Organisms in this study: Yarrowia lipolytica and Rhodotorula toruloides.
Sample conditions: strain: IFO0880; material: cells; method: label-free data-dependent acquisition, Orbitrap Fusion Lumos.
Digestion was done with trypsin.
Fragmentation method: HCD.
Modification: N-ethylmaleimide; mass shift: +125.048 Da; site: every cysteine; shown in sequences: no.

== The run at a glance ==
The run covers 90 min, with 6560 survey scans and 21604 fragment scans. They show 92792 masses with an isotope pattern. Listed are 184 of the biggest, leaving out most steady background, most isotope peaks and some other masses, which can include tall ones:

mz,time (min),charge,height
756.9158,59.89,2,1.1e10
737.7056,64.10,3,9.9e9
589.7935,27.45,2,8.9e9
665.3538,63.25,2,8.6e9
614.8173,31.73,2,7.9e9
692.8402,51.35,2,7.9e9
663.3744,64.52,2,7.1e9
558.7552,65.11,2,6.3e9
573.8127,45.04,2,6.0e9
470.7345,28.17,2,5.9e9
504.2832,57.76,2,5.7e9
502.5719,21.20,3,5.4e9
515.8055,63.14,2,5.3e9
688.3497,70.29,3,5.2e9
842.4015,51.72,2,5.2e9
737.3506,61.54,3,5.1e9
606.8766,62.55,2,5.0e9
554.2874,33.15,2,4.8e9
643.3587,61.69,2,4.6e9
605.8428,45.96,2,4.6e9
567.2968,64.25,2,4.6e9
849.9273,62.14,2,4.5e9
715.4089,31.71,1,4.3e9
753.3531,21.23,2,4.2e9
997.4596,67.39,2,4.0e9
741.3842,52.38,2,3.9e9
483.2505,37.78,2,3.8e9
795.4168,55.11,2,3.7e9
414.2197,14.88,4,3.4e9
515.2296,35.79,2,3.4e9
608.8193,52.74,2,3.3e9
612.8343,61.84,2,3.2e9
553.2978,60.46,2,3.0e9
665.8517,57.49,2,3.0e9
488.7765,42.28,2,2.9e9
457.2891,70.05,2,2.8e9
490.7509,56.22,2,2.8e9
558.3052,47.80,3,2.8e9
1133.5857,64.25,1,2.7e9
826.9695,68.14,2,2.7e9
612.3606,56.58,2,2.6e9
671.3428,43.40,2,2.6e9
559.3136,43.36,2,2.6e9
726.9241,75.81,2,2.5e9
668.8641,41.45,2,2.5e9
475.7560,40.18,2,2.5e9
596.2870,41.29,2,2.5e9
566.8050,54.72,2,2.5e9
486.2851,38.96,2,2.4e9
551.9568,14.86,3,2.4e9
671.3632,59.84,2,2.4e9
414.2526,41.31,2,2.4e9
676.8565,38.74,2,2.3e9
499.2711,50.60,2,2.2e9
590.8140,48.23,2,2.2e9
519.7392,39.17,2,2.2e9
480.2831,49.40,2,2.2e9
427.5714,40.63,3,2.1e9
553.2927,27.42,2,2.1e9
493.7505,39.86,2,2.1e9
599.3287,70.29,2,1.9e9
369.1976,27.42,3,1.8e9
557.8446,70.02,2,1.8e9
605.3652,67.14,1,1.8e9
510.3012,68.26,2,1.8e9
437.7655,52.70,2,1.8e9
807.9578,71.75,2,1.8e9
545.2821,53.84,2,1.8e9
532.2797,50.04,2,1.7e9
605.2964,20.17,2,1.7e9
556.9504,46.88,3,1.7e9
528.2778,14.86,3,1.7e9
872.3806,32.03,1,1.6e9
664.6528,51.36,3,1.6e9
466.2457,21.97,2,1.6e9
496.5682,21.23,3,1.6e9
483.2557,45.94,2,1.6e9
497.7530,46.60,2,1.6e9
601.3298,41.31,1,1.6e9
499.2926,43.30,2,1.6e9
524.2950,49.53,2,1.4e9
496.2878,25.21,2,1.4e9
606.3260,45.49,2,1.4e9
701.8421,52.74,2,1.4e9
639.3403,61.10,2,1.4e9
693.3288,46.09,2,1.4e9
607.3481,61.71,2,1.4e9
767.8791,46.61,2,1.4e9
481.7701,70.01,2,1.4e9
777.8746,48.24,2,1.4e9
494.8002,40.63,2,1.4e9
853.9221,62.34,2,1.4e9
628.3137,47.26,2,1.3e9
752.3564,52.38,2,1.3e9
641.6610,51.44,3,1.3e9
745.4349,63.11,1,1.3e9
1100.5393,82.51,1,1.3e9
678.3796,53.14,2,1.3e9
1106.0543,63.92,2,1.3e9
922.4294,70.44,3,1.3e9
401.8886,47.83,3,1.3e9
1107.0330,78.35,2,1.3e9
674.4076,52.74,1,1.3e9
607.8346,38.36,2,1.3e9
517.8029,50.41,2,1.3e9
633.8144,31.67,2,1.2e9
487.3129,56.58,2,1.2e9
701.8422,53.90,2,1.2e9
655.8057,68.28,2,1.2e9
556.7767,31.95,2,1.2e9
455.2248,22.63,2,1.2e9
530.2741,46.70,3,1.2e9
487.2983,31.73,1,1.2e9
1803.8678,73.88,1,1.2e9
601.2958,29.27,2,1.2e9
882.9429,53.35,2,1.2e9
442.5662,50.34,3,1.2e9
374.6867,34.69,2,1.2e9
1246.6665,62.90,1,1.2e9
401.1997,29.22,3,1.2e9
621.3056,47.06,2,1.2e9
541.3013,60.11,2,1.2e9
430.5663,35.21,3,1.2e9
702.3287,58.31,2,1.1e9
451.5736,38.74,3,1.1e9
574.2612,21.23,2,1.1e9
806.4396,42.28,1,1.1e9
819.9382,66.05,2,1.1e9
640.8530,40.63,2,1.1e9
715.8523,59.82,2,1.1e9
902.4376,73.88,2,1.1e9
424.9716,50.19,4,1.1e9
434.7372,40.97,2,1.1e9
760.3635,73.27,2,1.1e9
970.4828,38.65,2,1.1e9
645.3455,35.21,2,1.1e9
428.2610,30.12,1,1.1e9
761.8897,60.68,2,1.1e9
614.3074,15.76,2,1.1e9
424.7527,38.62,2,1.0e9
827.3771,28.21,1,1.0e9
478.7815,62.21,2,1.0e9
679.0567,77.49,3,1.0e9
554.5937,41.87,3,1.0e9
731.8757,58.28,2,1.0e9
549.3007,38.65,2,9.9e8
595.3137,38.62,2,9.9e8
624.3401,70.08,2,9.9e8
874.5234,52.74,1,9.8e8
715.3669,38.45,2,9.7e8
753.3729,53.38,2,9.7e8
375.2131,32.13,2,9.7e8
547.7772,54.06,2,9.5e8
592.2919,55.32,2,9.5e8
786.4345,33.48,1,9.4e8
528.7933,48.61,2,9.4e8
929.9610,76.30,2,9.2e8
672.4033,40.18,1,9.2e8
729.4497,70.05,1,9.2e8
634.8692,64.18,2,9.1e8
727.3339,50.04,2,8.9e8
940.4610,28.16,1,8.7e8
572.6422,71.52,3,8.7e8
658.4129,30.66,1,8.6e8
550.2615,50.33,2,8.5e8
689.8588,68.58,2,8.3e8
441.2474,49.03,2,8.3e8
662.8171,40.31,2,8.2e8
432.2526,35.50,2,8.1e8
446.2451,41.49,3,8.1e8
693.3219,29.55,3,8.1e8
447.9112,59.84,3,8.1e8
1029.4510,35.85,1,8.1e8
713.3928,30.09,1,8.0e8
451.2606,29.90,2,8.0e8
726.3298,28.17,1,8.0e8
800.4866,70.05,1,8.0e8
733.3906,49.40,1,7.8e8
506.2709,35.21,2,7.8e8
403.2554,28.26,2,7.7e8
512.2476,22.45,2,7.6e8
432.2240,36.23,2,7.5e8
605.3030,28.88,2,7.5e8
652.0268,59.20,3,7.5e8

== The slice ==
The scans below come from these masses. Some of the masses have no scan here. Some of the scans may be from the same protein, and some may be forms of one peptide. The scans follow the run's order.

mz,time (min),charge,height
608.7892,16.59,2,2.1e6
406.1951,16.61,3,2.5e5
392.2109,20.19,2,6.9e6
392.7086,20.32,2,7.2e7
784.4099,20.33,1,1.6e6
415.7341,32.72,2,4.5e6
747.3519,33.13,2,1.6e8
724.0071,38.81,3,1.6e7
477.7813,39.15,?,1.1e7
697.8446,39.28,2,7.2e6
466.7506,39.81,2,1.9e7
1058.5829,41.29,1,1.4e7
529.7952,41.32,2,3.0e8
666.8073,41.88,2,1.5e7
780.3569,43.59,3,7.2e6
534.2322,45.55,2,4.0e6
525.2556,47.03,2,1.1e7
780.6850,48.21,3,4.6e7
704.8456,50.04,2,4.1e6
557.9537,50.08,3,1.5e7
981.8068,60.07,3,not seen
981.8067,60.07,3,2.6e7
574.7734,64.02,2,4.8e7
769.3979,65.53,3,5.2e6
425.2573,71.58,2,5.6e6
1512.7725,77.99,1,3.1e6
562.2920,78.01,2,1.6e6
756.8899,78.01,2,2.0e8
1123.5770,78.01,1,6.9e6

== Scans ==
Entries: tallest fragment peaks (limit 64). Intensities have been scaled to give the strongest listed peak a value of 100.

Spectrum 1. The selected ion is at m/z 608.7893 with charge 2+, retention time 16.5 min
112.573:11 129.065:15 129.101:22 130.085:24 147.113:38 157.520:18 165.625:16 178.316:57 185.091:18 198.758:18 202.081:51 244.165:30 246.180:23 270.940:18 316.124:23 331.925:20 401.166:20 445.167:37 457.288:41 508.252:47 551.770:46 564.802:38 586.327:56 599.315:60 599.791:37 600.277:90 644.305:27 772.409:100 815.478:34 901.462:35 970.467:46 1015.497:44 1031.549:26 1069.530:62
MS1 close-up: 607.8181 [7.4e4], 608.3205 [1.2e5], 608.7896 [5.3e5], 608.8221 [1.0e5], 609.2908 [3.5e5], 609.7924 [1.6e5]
Marked peaks:
  147.11 y1 +K
  244.17 y2 +P
  457.29 y4 +GR
  586.33 y5 +E
  772.41 y6 +W
  901.46 y7 +E
  1015.50 y8 +N
  508.25 y8++
  551.77 y9++ +S
  202.08 b2 +NS
  316.12 b3 +N
  445.17 b4 +E
  129.10 y1-H2O
  130.09 y1-NH3
  600.28 p-NH3++
Possible sequences:
1. NSNEWEGRPK [high]
Source protein: Vacuolar protein sorting-associated protein 28 (FGENESH: predicted gene_3.175, A0A0K3CAH4)

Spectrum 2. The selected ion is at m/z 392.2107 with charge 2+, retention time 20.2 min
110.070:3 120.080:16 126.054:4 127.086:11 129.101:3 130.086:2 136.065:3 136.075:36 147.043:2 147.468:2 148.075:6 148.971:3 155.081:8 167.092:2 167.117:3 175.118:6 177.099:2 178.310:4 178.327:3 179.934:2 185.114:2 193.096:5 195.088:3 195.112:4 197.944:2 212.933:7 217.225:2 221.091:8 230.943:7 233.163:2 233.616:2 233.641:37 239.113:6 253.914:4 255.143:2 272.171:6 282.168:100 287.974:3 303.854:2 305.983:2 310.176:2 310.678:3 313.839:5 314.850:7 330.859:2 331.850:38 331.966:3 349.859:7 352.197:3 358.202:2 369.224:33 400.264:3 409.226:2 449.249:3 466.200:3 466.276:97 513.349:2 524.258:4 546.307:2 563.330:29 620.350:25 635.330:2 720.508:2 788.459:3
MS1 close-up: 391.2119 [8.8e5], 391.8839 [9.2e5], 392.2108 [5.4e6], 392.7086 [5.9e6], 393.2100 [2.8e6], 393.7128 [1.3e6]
Marked peaks:
  175.12 y1 +R
  272.17 y2 +P
  369.22 y3 +P
  466.28 y4 +P
  233.64 y4++
  563.33 y5 +P
  282.17 y5++
  620.35 y6 +G
  310.68 y6++
  221.09 b2 +YG
  255.14 y2-NH3
  352.20 y3-NH3
  449.25 y4-NH3
  546.31 y5-NH3
  193.10 a2
  127.09 GP-CO internal
  155.08 GP internal
  167.12 PP-CO internal
  195.11 PP internal
  136.08 Y immonium
Possible sequences:
1. YGPPPPR [fairly high]
Source protein: RHTO0S02e06788g1_1 (RHTO0S_02e06788g, A0A061AI23)

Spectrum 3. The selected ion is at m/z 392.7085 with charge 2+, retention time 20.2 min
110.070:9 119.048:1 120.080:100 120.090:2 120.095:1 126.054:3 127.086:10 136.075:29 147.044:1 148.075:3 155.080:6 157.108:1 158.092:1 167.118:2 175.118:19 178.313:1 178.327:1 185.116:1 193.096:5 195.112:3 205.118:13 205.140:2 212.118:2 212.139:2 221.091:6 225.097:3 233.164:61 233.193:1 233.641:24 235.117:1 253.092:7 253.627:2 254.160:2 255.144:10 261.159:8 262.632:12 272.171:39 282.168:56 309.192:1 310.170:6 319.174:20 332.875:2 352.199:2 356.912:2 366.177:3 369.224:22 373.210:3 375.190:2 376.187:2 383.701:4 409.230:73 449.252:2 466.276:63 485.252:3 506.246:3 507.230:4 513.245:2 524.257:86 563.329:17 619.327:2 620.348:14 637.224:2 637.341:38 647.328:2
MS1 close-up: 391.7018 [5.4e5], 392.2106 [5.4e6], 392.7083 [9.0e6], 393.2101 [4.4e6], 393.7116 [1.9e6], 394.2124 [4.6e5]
Marked peaks:
  175.12 y1 +R
  272.17 y2 +P
  369.22 y3 +P
  466.28 y4 +P
  233.64 y4++
  563.33 y5 +P
  282.17 y5++
  620.35 y6 +G
  221.09 b2 +YG
  157.11 y1-H2O
  158.09 y1-NH3
  254.16 y2-H2O
  255.14 y2-NH3
  352.20 y3-NH3
  449.25 y4-NH3
  193.10 a2
  383.70 p-NH3++
  136.08 Y immonium
Possible sequences:
1. YGPPPPR with an M+1 precursor [fairly high]
Source protein: RHTO0S02e06788g1_1 (RHTO0S_02e06788g, A0A061AI23)

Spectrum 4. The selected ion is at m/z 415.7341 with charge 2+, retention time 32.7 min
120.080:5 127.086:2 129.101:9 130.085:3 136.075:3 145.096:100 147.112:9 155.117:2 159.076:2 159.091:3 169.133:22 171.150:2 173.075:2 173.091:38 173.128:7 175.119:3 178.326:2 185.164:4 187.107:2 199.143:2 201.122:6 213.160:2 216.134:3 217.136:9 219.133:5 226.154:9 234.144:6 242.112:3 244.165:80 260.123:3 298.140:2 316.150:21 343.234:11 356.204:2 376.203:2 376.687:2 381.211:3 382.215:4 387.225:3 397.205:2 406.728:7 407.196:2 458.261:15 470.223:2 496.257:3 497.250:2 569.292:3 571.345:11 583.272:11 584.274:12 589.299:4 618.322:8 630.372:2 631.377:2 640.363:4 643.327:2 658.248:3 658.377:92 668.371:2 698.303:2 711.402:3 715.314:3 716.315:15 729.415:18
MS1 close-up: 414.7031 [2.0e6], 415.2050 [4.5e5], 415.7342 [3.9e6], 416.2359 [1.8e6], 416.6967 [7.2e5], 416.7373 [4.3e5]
Marked peaks:
  147.11 y1 +K
  244.17 y2 +P
  343.23 y3 +V
  458.26 y4 +D
  571.35 y5 +L
  658.38 y6 +S
  729.42 y7 +A
  173.09 b2 +TA
  260.12 b3 +S
  129.10 y1-H2O
  130.09 y1-NH3
  226.15 y2-H2O
  640.36 y6-H2O
  711.40 y7-H2O
  356.20 y7-H2O++
  242.11 b3-H2O
  470.22 b5-H2O
  569.29 b6-H2O
  145.10 a2
  406.73 p-H2O++
  159.08 AS internal
  173.13 SL-CO internal
  201.12 SL internal
  298.14 SLD-H2O internal
  316.15 SLD internal
Possible sequences:
1. TASLDVPK [high]
Source protein: BY PROTMAP: gi|472587304|gb|EMS24803.1| G-patch and DUF1604 domain containing protein [Rhodosporidium toruloides NP11] gi|647401231|emb|CDR47326.1| RHTO0S14e02190g1_1 [Rhodosporidium toruloides] (FGENESH: predicted gene_2.591, A0A0K3CED7)

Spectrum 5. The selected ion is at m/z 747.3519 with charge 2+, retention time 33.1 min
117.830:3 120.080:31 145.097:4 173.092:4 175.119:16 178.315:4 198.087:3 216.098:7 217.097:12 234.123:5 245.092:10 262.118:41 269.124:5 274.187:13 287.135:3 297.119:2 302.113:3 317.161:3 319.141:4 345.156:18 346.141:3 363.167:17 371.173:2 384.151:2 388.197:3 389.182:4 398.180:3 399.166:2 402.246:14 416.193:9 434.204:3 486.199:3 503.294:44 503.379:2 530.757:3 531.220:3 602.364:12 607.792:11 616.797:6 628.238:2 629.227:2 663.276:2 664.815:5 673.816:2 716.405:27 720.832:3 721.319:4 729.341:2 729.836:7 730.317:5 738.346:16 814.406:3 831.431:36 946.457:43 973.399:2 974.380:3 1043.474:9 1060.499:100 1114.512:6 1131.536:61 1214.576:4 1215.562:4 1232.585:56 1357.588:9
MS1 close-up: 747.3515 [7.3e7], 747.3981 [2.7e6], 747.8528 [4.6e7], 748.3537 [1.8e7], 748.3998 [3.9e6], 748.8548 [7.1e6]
Marked peaks: no assignments
Possible sequences: unidentified

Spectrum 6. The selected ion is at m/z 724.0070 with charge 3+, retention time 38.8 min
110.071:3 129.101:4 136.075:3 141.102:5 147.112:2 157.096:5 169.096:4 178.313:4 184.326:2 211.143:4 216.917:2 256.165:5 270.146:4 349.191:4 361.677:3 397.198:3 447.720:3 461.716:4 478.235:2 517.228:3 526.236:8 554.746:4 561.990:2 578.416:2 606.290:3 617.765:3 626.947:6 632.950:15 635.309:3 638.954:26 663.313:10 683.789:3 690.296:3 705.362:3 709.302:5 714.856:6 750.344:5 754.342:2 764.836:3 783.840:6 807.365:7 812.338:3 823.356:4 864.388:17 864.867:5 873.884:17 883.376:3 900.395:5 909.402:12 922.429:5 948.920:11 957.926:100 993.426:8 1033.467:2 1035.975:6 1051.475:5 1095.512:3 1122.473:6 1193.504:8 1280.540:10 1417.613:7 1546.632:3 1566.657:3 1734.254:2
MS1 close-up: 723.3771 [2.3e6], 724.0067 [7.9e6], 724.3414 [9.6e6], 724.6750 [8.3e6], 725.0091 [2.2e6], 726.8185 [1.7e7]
Marked peaks:
  147.11 y1 +K
  349.19 y3 +MA
  478.24 y4 +E
  606.29 y6 +GA
  663.31 y7 +G
  750.34 y8 +S
  807.37 y9 +G
  864.39 y10 +G
  993.43 y11 +E
  1122.47 y12 +E
  1193.50 y13 +A
  1280.54 y14 +S
  1417.61 y15 +H
  709.30 y15++
  1546.63 y16 +E
  823.36 y17++ +V
  873.88 y18++ +T
  909.40 y19++ +A
  957.93 y20++ +P
  638.95 y20+++
  1035.98 y22++ +GV
  157.10 b2 +VG
  256.17 b3 +V
  864.87 y18-H2O++
  900.40 y19-H2O++
  948.92 y20-H2O++
  129.10 a2
  141.10 PA-CO internal
  169.10 PA internal
  270.15 PAT internal
  635.31 PATVEH internal
  110.07 H immonium
Possible sequences:
1. VGVPATVEHSAEEGGSGGAEMAK [high]
Source protein: Vacuolar protein sorting-associated protein 28 (FGENESH: predicted gene_3.175, A0A0K3CAH4)

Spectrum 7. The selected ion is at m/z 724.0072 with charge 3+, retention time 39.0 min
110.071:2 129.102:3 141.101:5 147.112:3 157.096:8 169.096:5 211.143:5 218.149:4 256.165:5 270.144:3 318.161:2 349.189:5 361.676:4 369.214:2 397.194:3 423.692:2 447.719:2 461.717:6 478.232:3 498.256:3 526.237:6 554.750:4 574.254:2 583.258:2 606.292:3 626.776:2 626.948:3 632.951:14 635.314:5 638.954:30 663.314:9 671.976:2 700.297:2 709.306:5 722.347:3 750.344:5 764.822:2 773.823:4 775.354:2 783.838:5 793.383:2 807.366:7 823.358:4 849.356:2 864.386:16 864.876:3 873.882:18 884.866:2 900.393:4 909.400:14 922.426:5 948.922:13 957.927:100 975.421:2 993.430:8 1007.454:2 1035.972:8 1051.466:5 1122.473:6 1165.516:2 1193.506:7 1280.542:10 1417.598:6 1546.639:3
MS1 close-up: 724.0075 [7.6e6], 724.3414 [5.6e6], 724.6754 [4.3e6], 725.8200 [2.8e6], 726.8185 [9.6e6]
Same precursor as scan 6 and at about the same time. Recurring here: scan 6's y15++, y16, y17++, y18++, y19++, y20++, y20+++ and y22++.
Marked peaks:
  147.11 y1 +K
  218.15 y2 +A
  349.19 y3 +M
  478.23 y4 +E
  606.29 y6 +GA
  663.31 y7 +G
  750.34 y8 +S
  807.37 y9 +G
  864.39 y10 +G
  993.43 y11 +E
  1122.47 y12 +E
  1193.51 y13 +A
  1280.54 y14 +S
  1417.60 y15 +H
  709.31 y15++
  1546.64 y16 +E
  773.82 y16++
  823.36 y17++ +V
  873.88 y18++ +T
  909.40 y19++ +A
  957.93 y20++ +P
  638.95 y20+++
  1007.45 y21++ +V
  671.98 y21+++
  1035.97 y22++ +G
  157.10 b2 +VG
  256.17 b3 +V
  423.69 y10-H2O++
  975.42 y11-H2O
  700.30 y15-H2O++
  764.82 y16-H2O++
  864.88 y18-H2O++
  900.39 y19-H2O++
  948.92 y20-H2O++
  129.10 a2
  141.10 PA-CO internal
  169.10 PA internal
  270.14 PAT internal
  369.21 VPAT internal
  498.26 PATVE internal
  635.31 PATVEH internal
  110.07 H immonium
Possible sequences:
1. VGVPATVEHSAEEGGSGGAEMAK [high]
Source protein: Vacuolar protein sorting-associated protein 28 (FGENESH: predicted gene_3.175, A0A0K3CAH4)

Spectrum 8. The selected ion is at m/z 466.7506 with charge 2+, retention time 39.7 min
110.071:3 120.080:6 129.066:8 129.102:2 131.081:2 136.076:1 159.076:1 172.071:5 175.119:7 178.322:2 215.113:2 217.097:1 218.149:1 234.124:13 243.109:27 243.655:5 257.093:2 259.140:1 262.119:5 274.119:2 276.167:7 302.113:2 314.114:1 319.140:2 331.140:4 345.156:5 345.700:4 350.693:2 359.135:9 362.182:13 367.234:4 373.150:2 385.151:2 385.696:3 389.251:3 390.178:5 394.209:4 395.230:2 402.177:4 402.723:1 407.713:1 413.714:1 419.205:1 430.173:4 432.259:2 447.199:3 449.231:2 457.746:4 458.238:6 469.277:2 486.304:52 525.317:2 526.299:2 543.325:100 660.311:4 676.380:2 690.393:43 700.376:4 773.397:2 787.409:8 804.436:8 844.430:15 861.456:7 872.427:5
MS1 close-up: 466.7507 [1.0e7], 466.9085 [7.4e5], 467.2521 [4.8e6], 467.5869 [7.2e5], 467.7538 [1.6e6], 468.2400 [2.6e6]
Marked peaks:
  175.12 y1 +R
  276.17 y2 +T
  389.25 y3 +L
  486.30 y4 +P
  243.66 y4++
  543.33 y5 +G
  690.39 y6 +F
  345.70 y6++
  804.44 y7 +N
  402.72 y7++
  861.46 y8 +G
  129.07 b2 +AG
  243.11 b3 +N
  390.18 b4 +F
  447.20 b5 +G
  259.14 y2-NH3
  469.28 y4-NH3
  525.32 y5-H2O
  526.30 y5-NH3
  787.41 y7-NH3
  394.21 y7-NH3++
  844.43 y8-NH3
  373.15 b4-NH3
  430.17 b5-NH3
  215.11 a3
  362.18 a4
  419.21 a5
  457.75 p-H2O++
  458.24 p-NH3++
  172.07 GN internal
  234.12 NF-CO internal
  262.12 NF internal
  319.14 GNF internal
  120.08 F immonium
Possible sequences:
1. AGNFGPLTR [high]
Source protein: BY PROTMAP: gi|472587304|gb|EMS24803.1| G-patch and DUF1604 domain containing protein [Rhodosporidium toruloides NP11] gi|647401231|emb|CDR47326.1| RHTO0S14e02190g1_1 [Rhodosporidium toruloides] (FGENESH: predicted gene_2.591, A0A0K3CED7)

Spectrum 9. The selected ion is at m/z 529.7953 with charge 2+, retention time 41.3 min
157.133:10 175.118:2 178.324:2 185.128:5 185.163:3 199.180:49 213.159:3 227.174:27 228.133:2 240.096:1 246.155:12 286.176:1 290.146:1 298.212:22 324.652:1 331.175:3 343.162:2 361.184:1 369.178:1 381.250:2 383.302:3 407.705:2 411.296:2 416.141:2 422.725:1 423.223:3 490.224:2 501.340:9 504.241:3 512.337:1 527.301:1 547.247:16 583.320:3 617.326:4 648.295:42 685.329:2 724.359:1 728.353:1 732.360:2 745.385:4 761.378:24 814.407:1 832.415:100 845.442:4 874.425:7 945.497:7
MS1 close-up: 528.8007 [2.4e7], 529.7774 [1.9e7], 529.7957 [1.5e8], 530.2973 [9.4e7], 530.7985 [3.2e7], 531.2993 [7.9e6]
Marked peaks:
  175.12 y1 +R
  246.16 y2 +A
  361.18 y3 +D
  490.22 y4 +E
  547.25 y5 +G
  648.30 y6 +T
  324.65 y6++
  761.38 y7 +I
  832.42 y8 +A
  945.50 y9 +I
  227.17 b2 +II
  298.21 b3 +A
  411.30 b4 +I
  512.34 b5 +T
  814.41 y8-H2O
  407.71 y8-H2O++
  199.18 a2
  383.30 a4
  286.18 AIT internal
Possible sequences:
1. IIAITGEDAR [high]
Source protein: Alanine--tRNA ligase (FGENESH: predicted gene_2.62, A0A0K3C8S3)
Looks chimeric with: ALEQLDVDR (2+, m/z 529.78): b2 185.13, y2 290.15, y4 504.24, y5 617.33, y6 745.39, y7 874.43

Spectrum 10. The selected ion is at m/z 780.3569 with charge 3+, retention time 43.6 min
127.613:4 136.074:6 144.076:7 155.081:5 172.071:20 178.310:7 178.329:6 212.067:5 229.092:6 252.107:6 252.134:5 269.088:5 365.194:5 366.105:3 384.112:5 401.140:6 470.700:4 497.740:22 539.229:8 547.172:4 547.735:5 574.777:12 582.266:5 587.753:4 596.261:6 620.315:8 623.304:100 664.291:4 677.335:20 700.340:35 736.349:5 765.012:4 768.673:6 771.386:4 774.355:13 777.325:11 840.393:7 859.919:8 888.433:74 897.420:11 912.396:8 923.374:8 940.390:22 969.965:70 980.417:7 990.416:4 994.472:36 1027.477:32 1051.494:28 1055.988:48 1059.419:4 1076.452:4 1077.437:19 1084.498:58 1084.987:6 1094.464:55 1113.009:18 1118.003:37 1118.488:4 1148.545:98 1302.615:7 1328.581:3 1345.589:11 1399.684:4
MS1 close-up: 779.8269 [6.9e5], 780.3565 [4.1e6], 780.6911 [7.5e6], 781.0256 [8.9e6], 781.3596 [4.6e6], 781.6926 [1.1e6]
Marked peaks:
  620.32 y5
  677.34 y6 +G
  840.39 y7 +Y
  897.42 y8 +G
  994.47 y9 +P
  497.74 y9++
  1051.49 y10 +G
  1148.55 y11 +P
  574.78 y11++
  623.30 y12++ +P
  1302.62 y13 +G
  1399.68 y14 +P
  700.34 y14++
  859.92 y16++ +RY
  888.43 y17++ +G
  969.97 y18++ +Y
  1027.48 y19++ +D
  1055.99 y20++ +G
  1084.50 y21++ +G
  1113.01 y22++ +G
  172.07 b2 +NG
  229.09 b3 +G
  401.14 b5 +GD
  777.33 b8 +YGR
  940.39 b9 +Y
  470.70 b9++
  1094.46 b11 +PG
  547.74 b11++
  596.26 b12++ +P
  1345.59 b14 +PG
  212.07 b3-NH3
  269.09 b4-NH3
  384.11 b5-NH3
  547.17 b6-NH3
  1076.45 b11-H2O
  1077.44 b11-NH3
  587.75 b12-NH3++
  664.29 b14-H2O++
  144.08 a2
  912.40 a9
  774.36 p-H2O+++
  155.08 PG internal
  252.13 PGP internal
  136.07 Y immonium
Possible sequences:
1. NGGGDYGRYPGPPGPGYGPYGQR [high]
Source protein: RHTO0S02e06788g1_1 (RHTO0S_02e06788g, A0A061AI23)

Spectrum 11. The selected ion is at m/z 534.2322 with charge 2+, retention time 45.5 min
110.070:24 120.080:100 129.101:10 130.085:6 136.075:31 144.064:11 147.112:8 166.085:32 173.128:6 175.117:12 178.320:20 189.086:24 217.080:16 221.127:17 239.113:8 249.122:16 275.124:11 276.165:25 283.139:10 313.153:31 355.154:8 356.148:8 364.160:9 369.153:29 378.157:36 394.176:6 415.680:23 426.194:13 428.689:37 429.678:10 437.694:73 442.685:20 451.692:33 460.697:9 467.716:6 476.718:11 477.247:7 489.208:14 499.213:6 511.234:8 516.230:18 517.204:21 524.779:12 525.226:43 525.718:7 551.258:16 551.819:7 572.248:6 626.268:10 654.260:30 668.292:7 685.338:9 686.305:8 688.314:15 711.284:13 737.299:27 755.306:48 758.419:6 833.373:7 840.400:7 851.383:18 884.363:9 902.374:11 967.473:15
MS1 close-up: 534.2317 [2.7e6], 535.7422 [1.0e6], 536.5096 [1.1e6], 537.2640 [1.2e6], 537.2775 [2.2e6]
Marked peaks:
  166.09 y1 +F
  313.15 y2 +F
  551.26 y4 +HT
  688.31 y5 +H
  851.38 y6 +Y
  426.19 y6++
  476.72 y7++ +T
  217.08 b2 +DT
  517.20 b4 +YH
  654.26 b5 +H
  755.31 b6 +T
  378.16 b6++
  902.37 b7 +F
  451.69 b7++
  833.37 y6-H2O
  467.72 y7-H2O++
  737.30 b6-H2O
  369.15 b6-H2O++
  884.36 b7-H2O
  442.69 b7-H2O++
  189.09 a2
  489.21 a4
  626.27 a5
  525.23 p-H2O++
  525.72 p-NH3++
  221.13 TF-CO internal
  239.11 HT internal
  249.12 TF internal
  275.12 HH internal
  110.07 H immonium
  120.08 F immonium
  136.08 Y immonium
Possible sequences:
1. DTYHHTFF [high]
Source protein: Alanine--tRNA ligase (FGENESH: predicted gene_2.62, A0A0K3C8S3)

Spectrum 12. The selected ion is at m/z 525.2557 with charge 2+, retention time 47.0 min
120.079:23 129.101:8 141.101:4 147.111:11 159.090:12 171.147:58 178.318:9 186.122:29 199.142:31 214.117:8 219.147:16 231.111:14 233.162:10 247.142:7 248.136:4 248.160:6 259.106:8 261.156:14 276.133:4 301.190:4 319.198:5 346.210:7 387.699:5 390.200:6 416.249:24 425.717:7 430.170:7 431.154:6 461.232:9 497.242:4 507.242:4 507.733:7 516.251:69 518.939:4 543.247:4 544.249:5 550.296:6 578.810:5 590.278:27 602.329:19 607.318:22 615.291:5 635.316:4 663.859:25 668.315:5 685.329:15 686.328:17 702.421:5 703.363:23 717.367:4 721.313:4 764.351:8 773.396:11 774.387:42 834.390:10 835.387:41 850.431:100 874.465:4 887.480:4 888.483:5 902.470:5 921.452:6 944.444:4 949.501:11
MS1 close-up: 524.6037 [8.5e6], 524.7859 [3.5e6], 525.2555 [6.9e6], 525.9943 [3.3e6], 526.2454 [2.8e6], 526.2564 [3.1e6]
Marked peaks:
  147.11 y1 +K
  248.16 y2 +T
  319.20 y3 +A
  416.25 y4 +P
  602.33 y5 +W
  717.37 y6 +D
  774.39 y7 +G
  387.70 y7++
  921.45 y8 +F
  461.23 y8++
  276.13 b2 +QF
  129.10 y1-H2O
  301.19 y3-H2O
  259.11 b2-NH3
  430.17 b4-H2O
  431.15 b4-NH3
  248.14 a2
  516.25 p-H2O++
  120.08 F immonium
  159.09 W immonium
Possible sequences:
1. QFGDWPATK [high]
Source protein: Alanine--tRNA ligase (FGENESH: predicted gene_2.62, A0A0K3C8S3)

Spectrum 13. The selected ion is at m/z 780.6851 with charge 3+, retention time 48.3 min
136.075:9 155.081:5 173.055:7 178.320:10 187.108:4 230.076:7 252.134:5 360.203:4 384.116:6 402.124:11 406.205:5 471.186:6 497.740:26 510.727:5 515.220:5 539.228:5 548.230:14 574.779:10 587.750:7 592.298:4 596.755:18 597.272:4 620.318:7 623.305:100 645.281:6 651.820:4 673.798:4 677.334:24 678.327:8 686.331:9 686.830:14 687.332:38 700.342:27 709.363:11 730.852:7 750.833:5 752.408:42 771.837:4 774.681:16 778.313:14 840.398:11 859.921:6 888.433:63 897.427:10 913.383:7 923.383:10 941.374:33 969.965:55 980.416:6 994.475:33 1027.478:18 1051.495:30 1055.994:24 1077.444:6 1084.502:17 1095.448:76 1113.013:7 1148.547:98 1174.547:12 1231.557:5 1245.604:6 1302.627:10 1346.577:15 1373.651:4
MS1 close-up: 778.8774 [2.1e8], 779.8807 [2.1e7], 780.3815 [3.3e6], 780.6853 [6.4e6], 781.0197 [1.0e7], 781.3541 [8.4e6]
Compared with scan 10, this peptide measures about 0.98 Da heavier. The peaks in common include scan 10's y14++, y16++, y17++, y18++, y19++, y20++, y21++ and y22++. Moved by the same mass: scan 10's b2 to 173.06, b3 to 230.08, b5 to 402.12, b8 to 778.31, b9 to 941.37.
Marked peaks:
  360.20 y3 +GQR
  620.32 y5 +PY
  677.33 y6 +G
  840.40 y7 +Y
  897.43 y8 +G
  994.48 y9 +P
  497.74 y9++
  1051.50 y10 +G
  1148.55 y11 +P
  574.78 y11++
  1245.60 y12 +P
  623.31 y12++
  1302.63 y13 +G
  651.82 y13++
  700.34 y14++ +P
  859.92 y16++ +RY
  888.43 y17++ +G
  969.97 y18++ +Y
  1027.48 y19++ +D
  1055.99 y20++ +G
  1084.50 y21++ +G
  1113.01 y22++ +G
  173.06 b2 +N[Deamidated]G
  230.08 b3 +G
  402.12 b5 +GD
  778.31 b8 +YGR
  941.37 b9 +Y
  471.19 b9++
  1095.45 b11 +PG
  548.23 b11++
  596.76 b12++ +P
  645.28 b13++ +P
  1346.58 b14 +G
  673.80 b14++
  750.83 b16++ +PG
  384.12 b5-H2O
  1077.44 b11-H2O
  539.23 b11-H2O++
  587.75 b12-H2O++
  913.38 a9
  774.68 p-H2O+++
  155.08 PG internal
  252.13 PGP internal
  136.08 Y immonium
Possible sequences:
1. N[Deamidated]GGGDYGRYPGPPGPGYGPYGQR [high]
Source protein: RHTO0S02e06788g1_1 (RHTO0S_02e06788g, A0A061AI23)

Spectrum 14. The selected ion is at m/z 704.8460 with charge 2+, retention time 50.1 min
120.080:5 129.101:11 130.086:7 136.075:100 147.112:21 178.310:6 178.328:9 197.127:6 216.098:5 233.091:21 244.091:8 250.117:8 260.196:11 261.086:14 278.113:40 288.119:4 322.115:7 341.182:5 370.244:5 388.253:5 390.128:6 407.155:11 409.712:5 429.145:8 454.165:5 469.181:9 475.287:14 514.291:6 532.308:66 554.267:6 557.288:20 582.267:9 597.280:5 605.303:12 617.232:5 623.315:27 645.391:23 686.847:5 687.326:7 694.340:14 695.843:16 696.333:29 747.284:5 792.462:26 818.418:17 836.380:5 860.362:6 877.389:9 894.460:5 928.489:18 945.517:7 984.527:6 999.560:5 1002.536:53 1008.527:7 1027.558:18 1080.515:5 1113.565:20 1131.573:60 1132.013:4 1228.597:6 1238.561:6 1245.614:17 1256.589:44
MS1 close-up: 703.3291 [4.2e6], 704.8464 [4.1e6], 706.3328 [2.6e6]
Marked peaks:
  147.11 y1 +K
  260.20 y2 +I
  388.25 y3 +Q
  475.29 y4 +S
  532.31 y5 +G
  645.39 y6 +L
  792.46 y7 +F
  945.52 y8 +H[Oxidation]
  1002.54 y9 +G
  1131.57 y10 +E
  1245.61 y11 +N
  623.32 y11++
  278.11 b2 +YN
  407.16 b3 +E
  617.23 b5 +GH[Oxidation]
  877.39 b7 +FL
  129.10 y1-H2O
  130.09 y1-NH3
  370.24 y3-H2O
  514.29 y5-H2O
  928.49 y8-NH3
  984.53 y9-H2O
  1113.57 y10-H2O
  557.29 y10-H2O++
  1228.60 y11-NH3
  261.09 b2-NH3
  390.13 b3-NH3
  747.28 b6-NH3
  860.36 b7-NH3
  250.12 a2
  695.84 p-H2O++
  696.33 p-NH3++
  216.10 SQ internal
  244.09 NE internal
  454.17 NEGH[Oxidation] internal
  120.08 F immonium
  136.08 Y immonium
Possible sequences:
1. YNEGH[Oxidation]FLGSQIK [fairly high]
Source protein: RHTO0S02e06788g1_1 (RHTO0S_02e06788g, A0A061AI23)

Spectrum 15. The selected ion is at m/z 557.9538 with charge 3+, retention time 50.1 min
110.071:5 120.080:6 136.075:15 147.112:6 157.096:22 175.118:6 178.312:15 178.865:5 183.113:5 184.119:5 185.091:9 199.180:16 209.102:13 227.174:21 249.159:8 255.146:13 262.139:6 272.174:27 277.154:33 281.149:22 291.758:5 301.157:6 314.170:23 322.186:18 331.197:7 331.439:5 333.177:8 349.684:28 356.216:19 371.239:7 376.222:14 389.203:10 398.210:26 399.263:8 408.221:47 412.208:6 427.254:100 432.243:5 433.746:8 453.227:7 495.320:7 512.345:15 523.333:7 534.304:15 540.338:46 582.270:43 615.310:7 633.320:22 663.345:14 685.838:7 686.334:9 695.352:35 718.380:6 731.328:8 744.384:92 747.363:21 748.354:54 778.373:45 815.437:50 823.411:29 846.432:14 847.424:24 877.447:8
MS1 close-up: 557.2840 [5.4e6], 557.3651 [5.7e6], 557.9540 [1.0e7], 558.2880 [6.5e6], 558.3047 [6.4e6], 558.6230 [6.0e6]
Marked peaks:
  175.12 y1 +R
  272.17 y2 +P
  371.24 y3 +V
  534.30 y4 +Y
  663.35 y5 +E
  778.37 y6 +D
  877.45 y7 +V
  744.38 y12++
  185.09 b2 +SP
  301.16 b5++ +PRY
  349.68 b6++ +P
  398.21 b7++ +P
  255.15 y2-NH3
  389.20 b7-H2O++
  157.10 a2
  136.08 Y immonium
Possible sequences:
1. SPPRYPPVDEYVPR [high]
Source protein: RHTO0S02e06788g1_1 (RHTO0S_02e06788g, A0A061AI23)
Looks chimeric with: AHLMEIQVNGGSVADK (3+, m/z 556.95): y1 147.11, b2 209.10, y2 262.14, b3 322.19, y3 333.18, y4 432.24, b4 453.23, b5 582.27, y7 633.32, b6 695.35, y8 747.36, b7 823.41, y9 846.43

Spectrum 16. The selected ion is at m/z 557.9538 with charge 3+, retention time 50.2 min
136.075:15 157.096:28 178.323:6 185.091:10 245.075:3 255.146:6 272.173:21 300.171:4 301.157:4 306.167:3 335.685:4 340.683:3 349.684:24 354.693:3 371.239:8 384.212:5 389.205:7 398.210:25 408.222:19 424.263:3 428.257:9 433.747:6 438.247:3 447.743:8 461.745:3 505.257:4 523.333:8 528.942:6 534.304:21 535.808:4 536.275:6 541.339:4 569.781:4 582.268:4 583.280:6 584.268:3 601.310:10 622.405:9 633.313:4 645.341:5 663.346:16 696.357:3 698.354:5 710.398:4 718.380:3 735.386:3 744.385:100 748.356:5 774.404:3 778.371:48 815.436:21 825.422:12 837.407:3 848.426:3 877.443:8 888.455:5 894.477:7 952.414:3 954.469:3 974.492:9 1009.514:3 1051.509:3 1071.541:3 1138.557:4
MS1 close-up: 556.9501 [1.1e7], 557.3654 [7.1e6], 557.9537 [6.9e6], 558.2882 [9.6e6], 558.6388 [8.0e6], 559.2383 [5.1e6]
Same precursor as scan 15 and at about the same time. Recurring here: that scan's b7++, y2, y3, y4, y5, y6, y7 and y12++.
Marked peaks:
  272.17 y2 +PR
  371.24 y3 +V
  534.30 y4 +Y
  663.35 y5 +E
  778.37 y6 +D
  877.44 y7 +V
  974.49 y8 +P
  1071.54 y9 +P
  536.28 y9++
  744.39 y12++ +PRY
  528.94 y13+++ +P
  185.09 b2 +SP
  438.25 b4 +PR
  601.31 b5 +Y
  301.16 b5++
  698.35 b6 +P
  349.68 b6++
  398.21 b7++ +P
  894.48 b8 +V
  447.74 b8++
  1009.51 b9 +D
  505.26 b9++
  1138.56 b10 +E
  569.78 b10++
  255.15 y2-NH3
  645.34 y5-H2O
  735.39 y12-H2O++
  340.68 b6-H2O++
  389.21 b7-H2O++
  157.10 a2
  245.08 DE internal
  710.40 PRYPPV internal
  136.08 Y immonium
Possible sequences:
1. SPPRYPPVDEYVPR [high]
Source protein: RHTO0S02e06788g1_1 (RHTO0S_02e06788g, A0A061AI23)

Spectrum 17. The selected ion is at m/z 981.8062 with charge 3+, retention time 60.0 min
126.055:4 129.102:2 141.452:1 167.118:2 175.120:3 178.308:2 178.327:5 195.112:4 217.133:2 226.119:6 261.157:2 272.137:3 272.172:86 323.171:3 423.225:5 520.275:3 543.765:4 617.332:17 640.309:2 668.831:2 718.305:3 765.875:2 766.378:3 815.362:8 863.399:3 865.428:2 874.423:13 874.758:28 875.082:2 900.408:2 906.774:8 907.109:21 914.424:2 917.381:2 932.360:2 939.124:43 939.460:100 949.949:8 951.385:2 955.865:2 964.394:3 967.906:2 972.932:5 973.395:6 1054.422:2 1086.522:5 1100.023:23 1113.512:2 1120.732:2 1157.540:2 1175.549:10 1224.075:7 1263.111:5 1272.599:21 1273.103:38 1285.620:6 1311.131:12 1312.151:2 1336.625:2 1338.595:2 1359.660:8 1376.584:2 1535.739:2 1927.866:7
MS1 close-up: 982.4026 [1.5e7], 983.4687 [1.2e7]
Marked peaks:
  175.12 y1 +R
  272.17 y2 +P
  1086.52 y10
  543.77 y10++
  1285.62 y13 +AGA
  863.40 y17++
  1100.02 y21++
  1311.13 y25++
  1359.66 y26++ +P
  906.77 y26+++
  939.12 y27+++ +P
  226.12 b3 +GAP
  323.17 b4 +P
  865.43 b17++
  1336.63 b27++
  423.23 PPLD internal
  520.28 PPPLD internal
  617.33 PPPPLD internal
  907.11 y26+++ 13C
  939.46 y27+++ 13C
Possible sequences:
1. GAPPPPLDPYGRPPMDAGAPPPSSAYDPR [fairly high]
Source protein: RHTO0S02e06788g1_1 (RHTO0S_02e06788g, A0A061AI23)

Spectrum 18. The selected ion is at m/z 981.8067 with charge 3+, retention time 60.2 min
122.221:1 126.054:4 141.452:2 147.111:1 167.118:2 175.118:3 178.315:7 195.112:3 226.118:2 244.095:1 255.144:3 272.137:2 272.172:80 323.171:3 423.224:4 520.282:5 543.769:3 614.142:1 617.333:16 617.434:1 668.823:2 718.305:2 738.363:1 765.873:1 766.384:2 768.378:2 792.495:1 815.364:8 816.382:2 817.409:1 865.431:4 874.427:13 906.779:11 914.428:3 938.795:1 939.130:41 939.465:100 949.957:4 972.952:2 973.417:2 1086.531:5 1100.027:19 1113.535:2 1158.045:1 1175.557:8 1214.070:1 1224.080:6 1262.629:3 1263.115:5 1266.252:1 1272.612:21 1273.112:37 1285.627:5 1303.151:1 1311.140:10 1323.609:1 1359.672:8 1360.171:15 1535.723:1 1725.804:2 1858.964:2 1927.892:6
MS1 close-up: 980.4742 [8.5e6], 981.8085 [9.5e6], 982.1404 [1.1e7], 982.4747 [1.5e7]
The same precursor as scan 17 and at about the same time. Shared peaks include scan 17's y10, y10++, y13, y21++, y25++, y26++, y26+++ and y27+++.
Marked peaks:
  175.12 y1 +R
  272.17 y2 +P
  1086.53 y10
  543.77 y10++
  1285.63 y13 +AGA
  1725.80 y17
  1100.03 y21++
  1214.07 y23++ +LD
  1262.63 y24++ +P
  1311.14 y25++ +P
  1359.67 y26++ +P
  906.78 y26+++
  939.13 y27+++ +P
  226.12 b3 +GAP
  323.17 b4 +P
  865.43 b17++
  255.14 y2-NH3
  874.43 y8-H2O
  244.10 DAG internal
  423.22 PPLD internal
  520.28 PPPLD internal
  617.33 PPPPLD internal
  939.47 y27+++ 13C
  1360.17 y26++ 13C
Possible sequences:
1. GAPPPPLDPYGRPPMDAGAPPPSSAYDPR [fairly high]
Source protein: RHTO0S02e06788g1_1 (RHTO0S_02e06788g, A0A061AI23)

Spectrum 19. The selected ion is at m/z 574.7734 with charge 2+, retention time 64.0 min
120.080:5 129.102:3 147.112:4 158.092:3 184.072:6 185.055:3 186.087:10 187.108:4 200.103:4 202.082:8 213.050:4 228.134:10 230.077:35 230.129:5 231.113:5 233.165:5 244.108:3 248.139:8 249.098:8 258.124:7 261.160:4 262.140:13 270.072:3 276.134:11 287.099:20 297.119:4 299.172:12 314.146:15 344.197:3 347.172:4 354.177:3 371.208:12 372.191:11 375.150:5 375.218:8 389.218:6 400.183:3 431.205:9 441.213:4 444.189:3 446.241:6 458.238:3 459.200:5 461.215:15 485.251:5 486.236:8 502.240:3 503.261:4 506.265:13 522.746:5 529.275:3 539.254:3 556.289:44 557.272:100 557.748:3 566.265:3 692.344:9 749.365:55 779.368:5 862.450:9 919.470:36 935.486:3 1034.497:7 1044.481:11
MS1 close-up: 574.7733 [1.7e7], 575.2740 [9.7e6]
Marked peaks:
  147.11 y1 +K
  262.14 y2 +D
  506.27 y4 +MI
  692.34 y5 +W
  749.37 y6 +G
  862.45 y7 +L
  919.47 y8 +G
  1034.50 y9 +D
  230.08 b2 +ND
  287.10 b3 +G
  400.18 b4 +L
  129.10 y1-H2O
  213.05 b2-NH3
  270.07 b3-NH3
  202.08 a2
  566.27 p-NH3++
  228.13 GLG internal
  375.15 GWM internal
Possible sequences:
1. NDGLGWMIDK [high]
Source protein: RHTO0S14e04214g1_1 (RHTO0S_14e04214g, A0A061BC12)

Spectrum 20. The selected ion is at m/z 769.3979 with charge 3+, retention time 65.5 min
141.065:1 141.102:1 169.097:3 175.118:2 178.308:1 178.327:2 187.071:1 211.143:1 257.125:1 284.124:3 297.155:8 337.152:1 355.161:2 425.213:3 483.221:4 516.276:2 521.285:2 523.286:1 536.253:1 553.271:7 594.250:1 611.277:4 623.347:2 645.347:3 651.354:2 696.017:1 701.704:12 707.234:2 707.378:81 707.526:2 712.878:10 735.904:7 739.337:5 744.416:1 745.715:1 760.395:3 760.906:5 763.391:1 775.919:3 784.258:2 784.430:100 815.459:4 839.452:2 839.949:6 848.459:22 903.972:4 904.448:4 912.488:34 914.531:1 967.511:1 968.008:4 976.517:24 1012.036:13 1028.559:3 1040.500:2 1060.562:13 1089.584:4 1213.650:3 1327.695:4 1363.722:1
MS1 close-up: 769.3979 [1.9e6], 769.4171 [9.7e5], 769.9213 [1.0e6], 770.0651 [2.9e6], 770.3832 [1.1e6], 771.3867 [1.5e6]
Marked peaks:
  175.12 y1 +R
  521.29 y5
  1089.58 y10
  623.35 y11++ +R
  735.90 y13++ +PQ
  784.43 y14++ +P
  848.46 y15++ +Q
  912.49 y16++ +Q
  976.52 y17++ +Q
  1012.04 y18++ +A
  1060.56 y19++ +P
  707.38 y19+++
  745.72 y20+++ +D
  187.07 b2 +AD
  284.12 b3 +P
  355.16 b4 +A
  483.22 b5 +Q
  611.28 b6 +Q
  739.34 b7 +Q
  775.92 y14-NH3++
  839.95 y15-NH3++
  903.97 y16-NH3++
  968.01 y17-NH3++
  337.15 b4-H2O
  594.25 b6-NH3
  763.39 p-H2O+++
  141.10 PA-CO internal
  169.10 PA internal
  257.13 QQ internal
  297.16 PAQ internal
  425.21 PAQQ internal
  553.27 PAQQQ internal
Possible sequences:
1. ADPAQQQPPQRPMLNIFGAAR [high]
Source protein: RING-type E3 ubiquitin transferase (FGENESH: predicted gene_1.545, A0A0K3C4V6)

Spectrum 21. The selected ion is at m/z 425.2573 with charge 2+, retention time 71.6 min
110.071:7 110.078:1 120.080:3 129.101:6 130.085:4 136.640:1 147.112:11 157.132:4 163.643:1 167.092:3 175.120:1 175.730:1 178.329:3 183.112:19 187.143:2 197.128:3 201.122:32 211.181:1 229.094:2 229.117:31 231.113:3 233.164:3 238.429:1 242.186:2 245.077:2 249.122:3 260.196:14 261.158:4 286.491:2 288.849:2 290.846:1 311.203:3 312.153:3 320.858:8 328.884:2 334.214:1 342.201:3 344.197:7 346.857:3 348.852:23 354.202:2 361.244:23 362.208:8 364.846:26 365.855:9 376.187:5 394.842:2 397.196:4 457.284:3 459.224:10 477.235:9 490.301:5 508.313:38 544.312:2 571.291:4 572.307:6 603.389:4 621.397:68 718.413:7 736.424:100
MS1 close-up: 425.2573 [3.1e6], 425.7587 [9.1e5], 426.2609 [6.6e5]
Marked peaks:
  147.11 y1 +K
  260.20 y2 +L
  361.24 y3 +T
  508.31 y4 +F
  621.40 y5 +I
  311.20 y5++
  736.42 y6 +D
  229.12 b2 +LD
  342.20 b3 +I
  129.10 y1-H2O
  130.09 y1-NH3
  242.19 y2-H2O
  490.30 y4-H2O
  603.39 y5-H2O
  718.41 y6-H2O
  572.31 b5-H2O
  201.12 a2
  231.11 FT-H2O internal
  233.16 IF-CO internal
  249.12 FT internal
  261.16 IF internal
  344.20 IFT-H2O internal
  362.21 IFT internal
  376.19 DIF internal
  477.24 DIFT internal
  120.08 F immonium
Possible sequences:
1. LDIFTLK [high]
Source protein: N-alpha-acetyltransferase 40 (FGENESH: predicted gene_9.259, A0A0K3CK39)

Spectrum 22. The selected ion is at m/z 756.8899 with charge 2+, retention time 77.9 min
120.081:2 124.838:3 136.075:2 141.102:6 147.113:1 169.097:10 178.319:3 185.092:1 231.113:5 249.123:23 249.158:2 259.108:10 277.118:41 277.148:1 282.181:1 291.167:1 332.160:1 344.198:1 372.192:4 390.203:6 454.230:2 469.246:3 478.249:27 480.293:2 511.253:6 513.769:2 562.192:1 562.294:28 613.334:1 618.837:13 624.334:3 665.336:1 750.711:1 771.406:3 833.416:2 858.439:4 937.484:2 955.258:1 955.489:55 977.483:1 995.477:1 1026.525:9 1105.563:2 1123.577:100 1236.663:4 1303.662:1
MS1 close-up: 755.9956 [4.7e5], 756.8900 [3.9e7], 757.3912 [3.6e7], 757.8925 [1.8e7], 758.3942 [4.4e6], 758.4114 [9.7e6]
Marked peaks:
  147.11 y1 +K
  291.17 y3 +GS
  454.23 y4 +Y
  511.25 y5 +G
  624.33 y6 +I
  771.41 y7 +F
  858.44 y8 +S
  955.49 y9 +P
  478.25 y9++
  1026.53 y10 +A
  513.77 y10++
  1123.58 y11 +P
  562.29 y11++
  1236.66 y12 +L
  618.84 y12++
  277.12 b2 +EF
  390.20 b3 +L
  937.48 y9-H2O
  1105.56 y11-H2O
  259.11 b2-H2O
  372.19 b3-H2O
  469.25 b4-H2O
  249.12 a2
  141.10 PA-CO internal
  169.10 PA internal
  185.09 PS internal
  282.18 LPA internal
  332.16 PSF internal
  613.33 PAPSFI internal
  120.08 F immonium
  136.08 Y immonium
Possible sequences:
1. EFLPAPSFIGYGSK [high]
Source protein: NAD(P)-binding protein (AAT19DRAFT_15698, A0A2T0A4L0)

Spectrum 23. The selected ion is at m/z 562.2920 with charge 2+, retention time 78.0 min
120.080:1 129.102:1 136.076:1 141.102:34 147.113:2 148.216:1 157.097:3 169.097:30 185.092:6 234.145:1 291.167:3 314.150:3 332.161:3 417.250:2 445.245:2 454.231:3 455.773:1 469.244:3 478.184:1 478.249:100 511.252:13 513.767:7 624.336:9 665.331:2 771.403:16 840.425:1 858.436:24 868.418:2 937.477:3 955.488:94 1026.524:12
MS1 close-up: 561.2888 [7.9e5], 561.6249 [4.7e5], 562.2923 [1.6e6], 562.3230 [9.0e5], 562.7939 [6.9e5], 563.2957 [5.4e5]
Against scan 22, this peptide measures about 389.20 Da lighter. The two peak together, so the shorter may have broken off the longer in the ion source. Shared peaks include that scan's y5, y6, y7, y8, y9, y9++, y10 and y10++.
Marked peaks:
  147.11 y1 +K
  234.15 y2 +S
  291.17 y3 +G
  454.23 y4 +Y
  511.25 y5 +G
  624.34 y6 +I
  771.40 y7 +F
  858.44 y8 +S
  955.49 y9 +P
  478.25 y9++
  1026.52 y10 +A
  513.77 y10++
  169.10 b2 +PA
  129.10 y1-H2O
  840.43 y8-H2O
  937.48 y9-H2O
  469.24 y9-H2O++
  141.10 a2
  157.10 PS-CO internal
  185.09 PS internal
  314.15 PSF-H2O internal
  332.16 PSF internal
  445.25 PSFI internal
  665.33 PSFIGY internal
  120.08 F immonium
  136.08 Y immonium
Possible sequences:
1. PAPSFIGYGSK [high]
Source protein: NAD(P)-binding protein (AAT19DRAFT_15698, A0A2T0A4L0)

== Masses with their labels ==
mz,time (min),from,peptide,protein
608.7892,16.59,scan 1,NSNEWEGRPK,Vacuolar protein sorting-associated protein 28 (A0A0K3CAH4)
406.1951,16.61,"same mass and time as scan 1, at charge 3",NSNEWEGRPK,Vacuolar protein sorting-associated protein 28 (A0A0K3CAH4)
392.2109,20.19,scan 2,YGPPPPR,RHTO0S02e06788g1_1 (A0A061AI23)
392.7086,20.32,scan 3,YGPPPPR with an M+1 precursor,RHTO0S02e06788g1_1 (A0A061AI23)
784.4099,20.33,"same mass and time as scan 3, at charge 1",YGPPPPR with an M+1 precursor,RHTO0S02e06788g1_1 (A0A061AI23)
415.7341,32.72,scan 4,TASLDVPK,BY PROTMAP: gi|472587304|gb|EMS24803.1| G-patch and DUF1604 domain containing protein [Rhodosporidium toruloides NP11] gi|647401231|emb|CDR47326.1| RHTO0S14e02190g1_1 [Rhodosporidium toruloides] (A0A0K3CED7)
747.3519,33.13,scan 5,unknown,-
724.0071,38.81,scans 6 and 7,VGVPATVEHSAEEGGSGGAEMAK,Vacuolar protein sorting-associated protein 28 (A0A0K3CAH4)
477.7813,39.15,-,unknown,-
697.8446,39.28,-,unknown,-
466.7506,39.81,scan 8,AGNFGPLTR,BY PROTMAP: gi|472587304|gb|EMS24803.1| G-patch and DUF1604 domain containing protein [Rhodosporidium toruloides NP11] gi|647401231|emb|CDR47326.1| RHTO0S14e02190g1_1 [Rhodosporidium toruloides] (A0A0K3CED7)
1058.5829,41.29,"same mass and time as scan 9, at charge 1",IIAITGEDAR,Alanine--tRNA ligase (A0A0K3C8S3)
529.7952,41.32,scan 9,IIAITGEDAR,Alanine--tRNA ligase (A0A0K3C8S3)
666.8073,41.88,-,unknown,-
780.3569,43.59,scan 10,NGGGDYGRYPGPPGPGYGPYGQR,RHTO0S02e06788g1_1 (A0A061AI23)
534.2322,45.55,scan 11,DTYHHTFF,Alanine--tRNA ligase (A0A0K3C8S3)
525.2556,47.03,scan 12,QFGDWPATK,Alanine--tRNA ligase (A0A0K3C8S3)
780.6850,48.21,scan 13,N[Deamidated]GGGDYGRYPGPPGPGYGPYGQR,RHTO0S02e06788g1_1 (A0A061AI23)
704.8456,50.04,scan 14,YNEGH[Oxidation]FLGSQIK,RHTO0S02e06788g1_1 (A0A061AI23)
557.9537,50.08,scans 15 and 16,SPPRYPPVDEYVPR,RHTO0S02e06788g1_1 (A0A061AI23)
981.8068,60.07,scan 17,GAPPPPLDPYGRPPMDAGAPPPSSAYDPR,RHTO0S02e06788g1_1 (A0A061AI23)
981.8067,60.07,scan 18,GAPPPPLDPYGRPPMDAGAPPPSSAYDPR,RHTO0S02e06788g1_1 (A0A061AI23)
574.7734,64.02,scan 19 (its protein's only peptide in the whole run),NDGLGWMIDK,RHTO0S14e04214g1_1 (A0A061BC12) (rests on one peptide)
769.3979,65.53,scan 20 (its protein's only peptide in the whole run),ADPAQQQPPQRPMLNIFGAAR,RING-type E3 ubiquitin transferase (A0A0K3C4V6) (rests on one peptide)
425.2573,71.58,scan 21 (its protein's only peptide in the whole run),LDIFTLK,N-alpha-acetyltransferase 40 (A0A0K3CK39) (rests on one peptide)
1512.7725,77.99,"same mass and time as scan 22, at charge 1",EFLPAPSFIGYGSK,NAD(P)-binding protein (A0A2T0A4L0)
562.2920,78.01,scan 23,PAPSFIGYGSK,NAD(P)-binding protein (A0A2T0A4L0)
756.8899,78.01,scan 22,EFLPAPSFIGYGSK,NAD(P)-binding protein (A0A2T0A4L0)
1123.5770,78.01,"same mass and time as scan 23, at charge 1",PAPSFIGYGSK,NAD(P)-binding protein (A0A2T0A4L0)

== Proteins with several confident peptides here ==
- Scans 1, 6 and 7: 2 peptides of Vacuolar protein sorting-associated protein 28 (FGENESH: predicted gene_3.175, A0A0K3CAH4). These scans cover residues 101-123 and 165-174 of its 218 residues.
- Scans 2, 3, 10, 13, 14, 15, 16, 17 and 18: 5 peptides of RHTO0S02e06788g1_1 (RHTO0S_02e06788g, A0A061AI23). These scans cover residues 196-207, 254-276, 289-295, 401-429 and 515-528 of its 529 residues.
- Scans 4 and 8: 2 peptides of BY PROTMAP: gi|472587304|gb|EMS24803.1| G-patch and DUF1604 domain containing protein [Rhodosporidium toruloides NP11] gi|647401231|emb|CDR47326.1| RHTO0S14e02190g1_1 [Rhodosporidium toruloides] (FGENESH: predicted gene_2.591, A0A0K3CED7). These scans cover residues 566-573 and 623-631 of its 981 residues.
- Scans 9, 11 and 12: 3 peptides of Alanine--tRNA ligase (FGENESH: predicted gene_2.62, A0A0K3C8S3). These scans cover residues 7-15, 98-105 and 754-763 of its 957 residues.
- Scans 22 and 23: 2 peptides of NAD(P)-binding protein (AAT19DRAFT_15698, A0A2T0A4L0). These scans cover residues 222-235 of its 347 residues.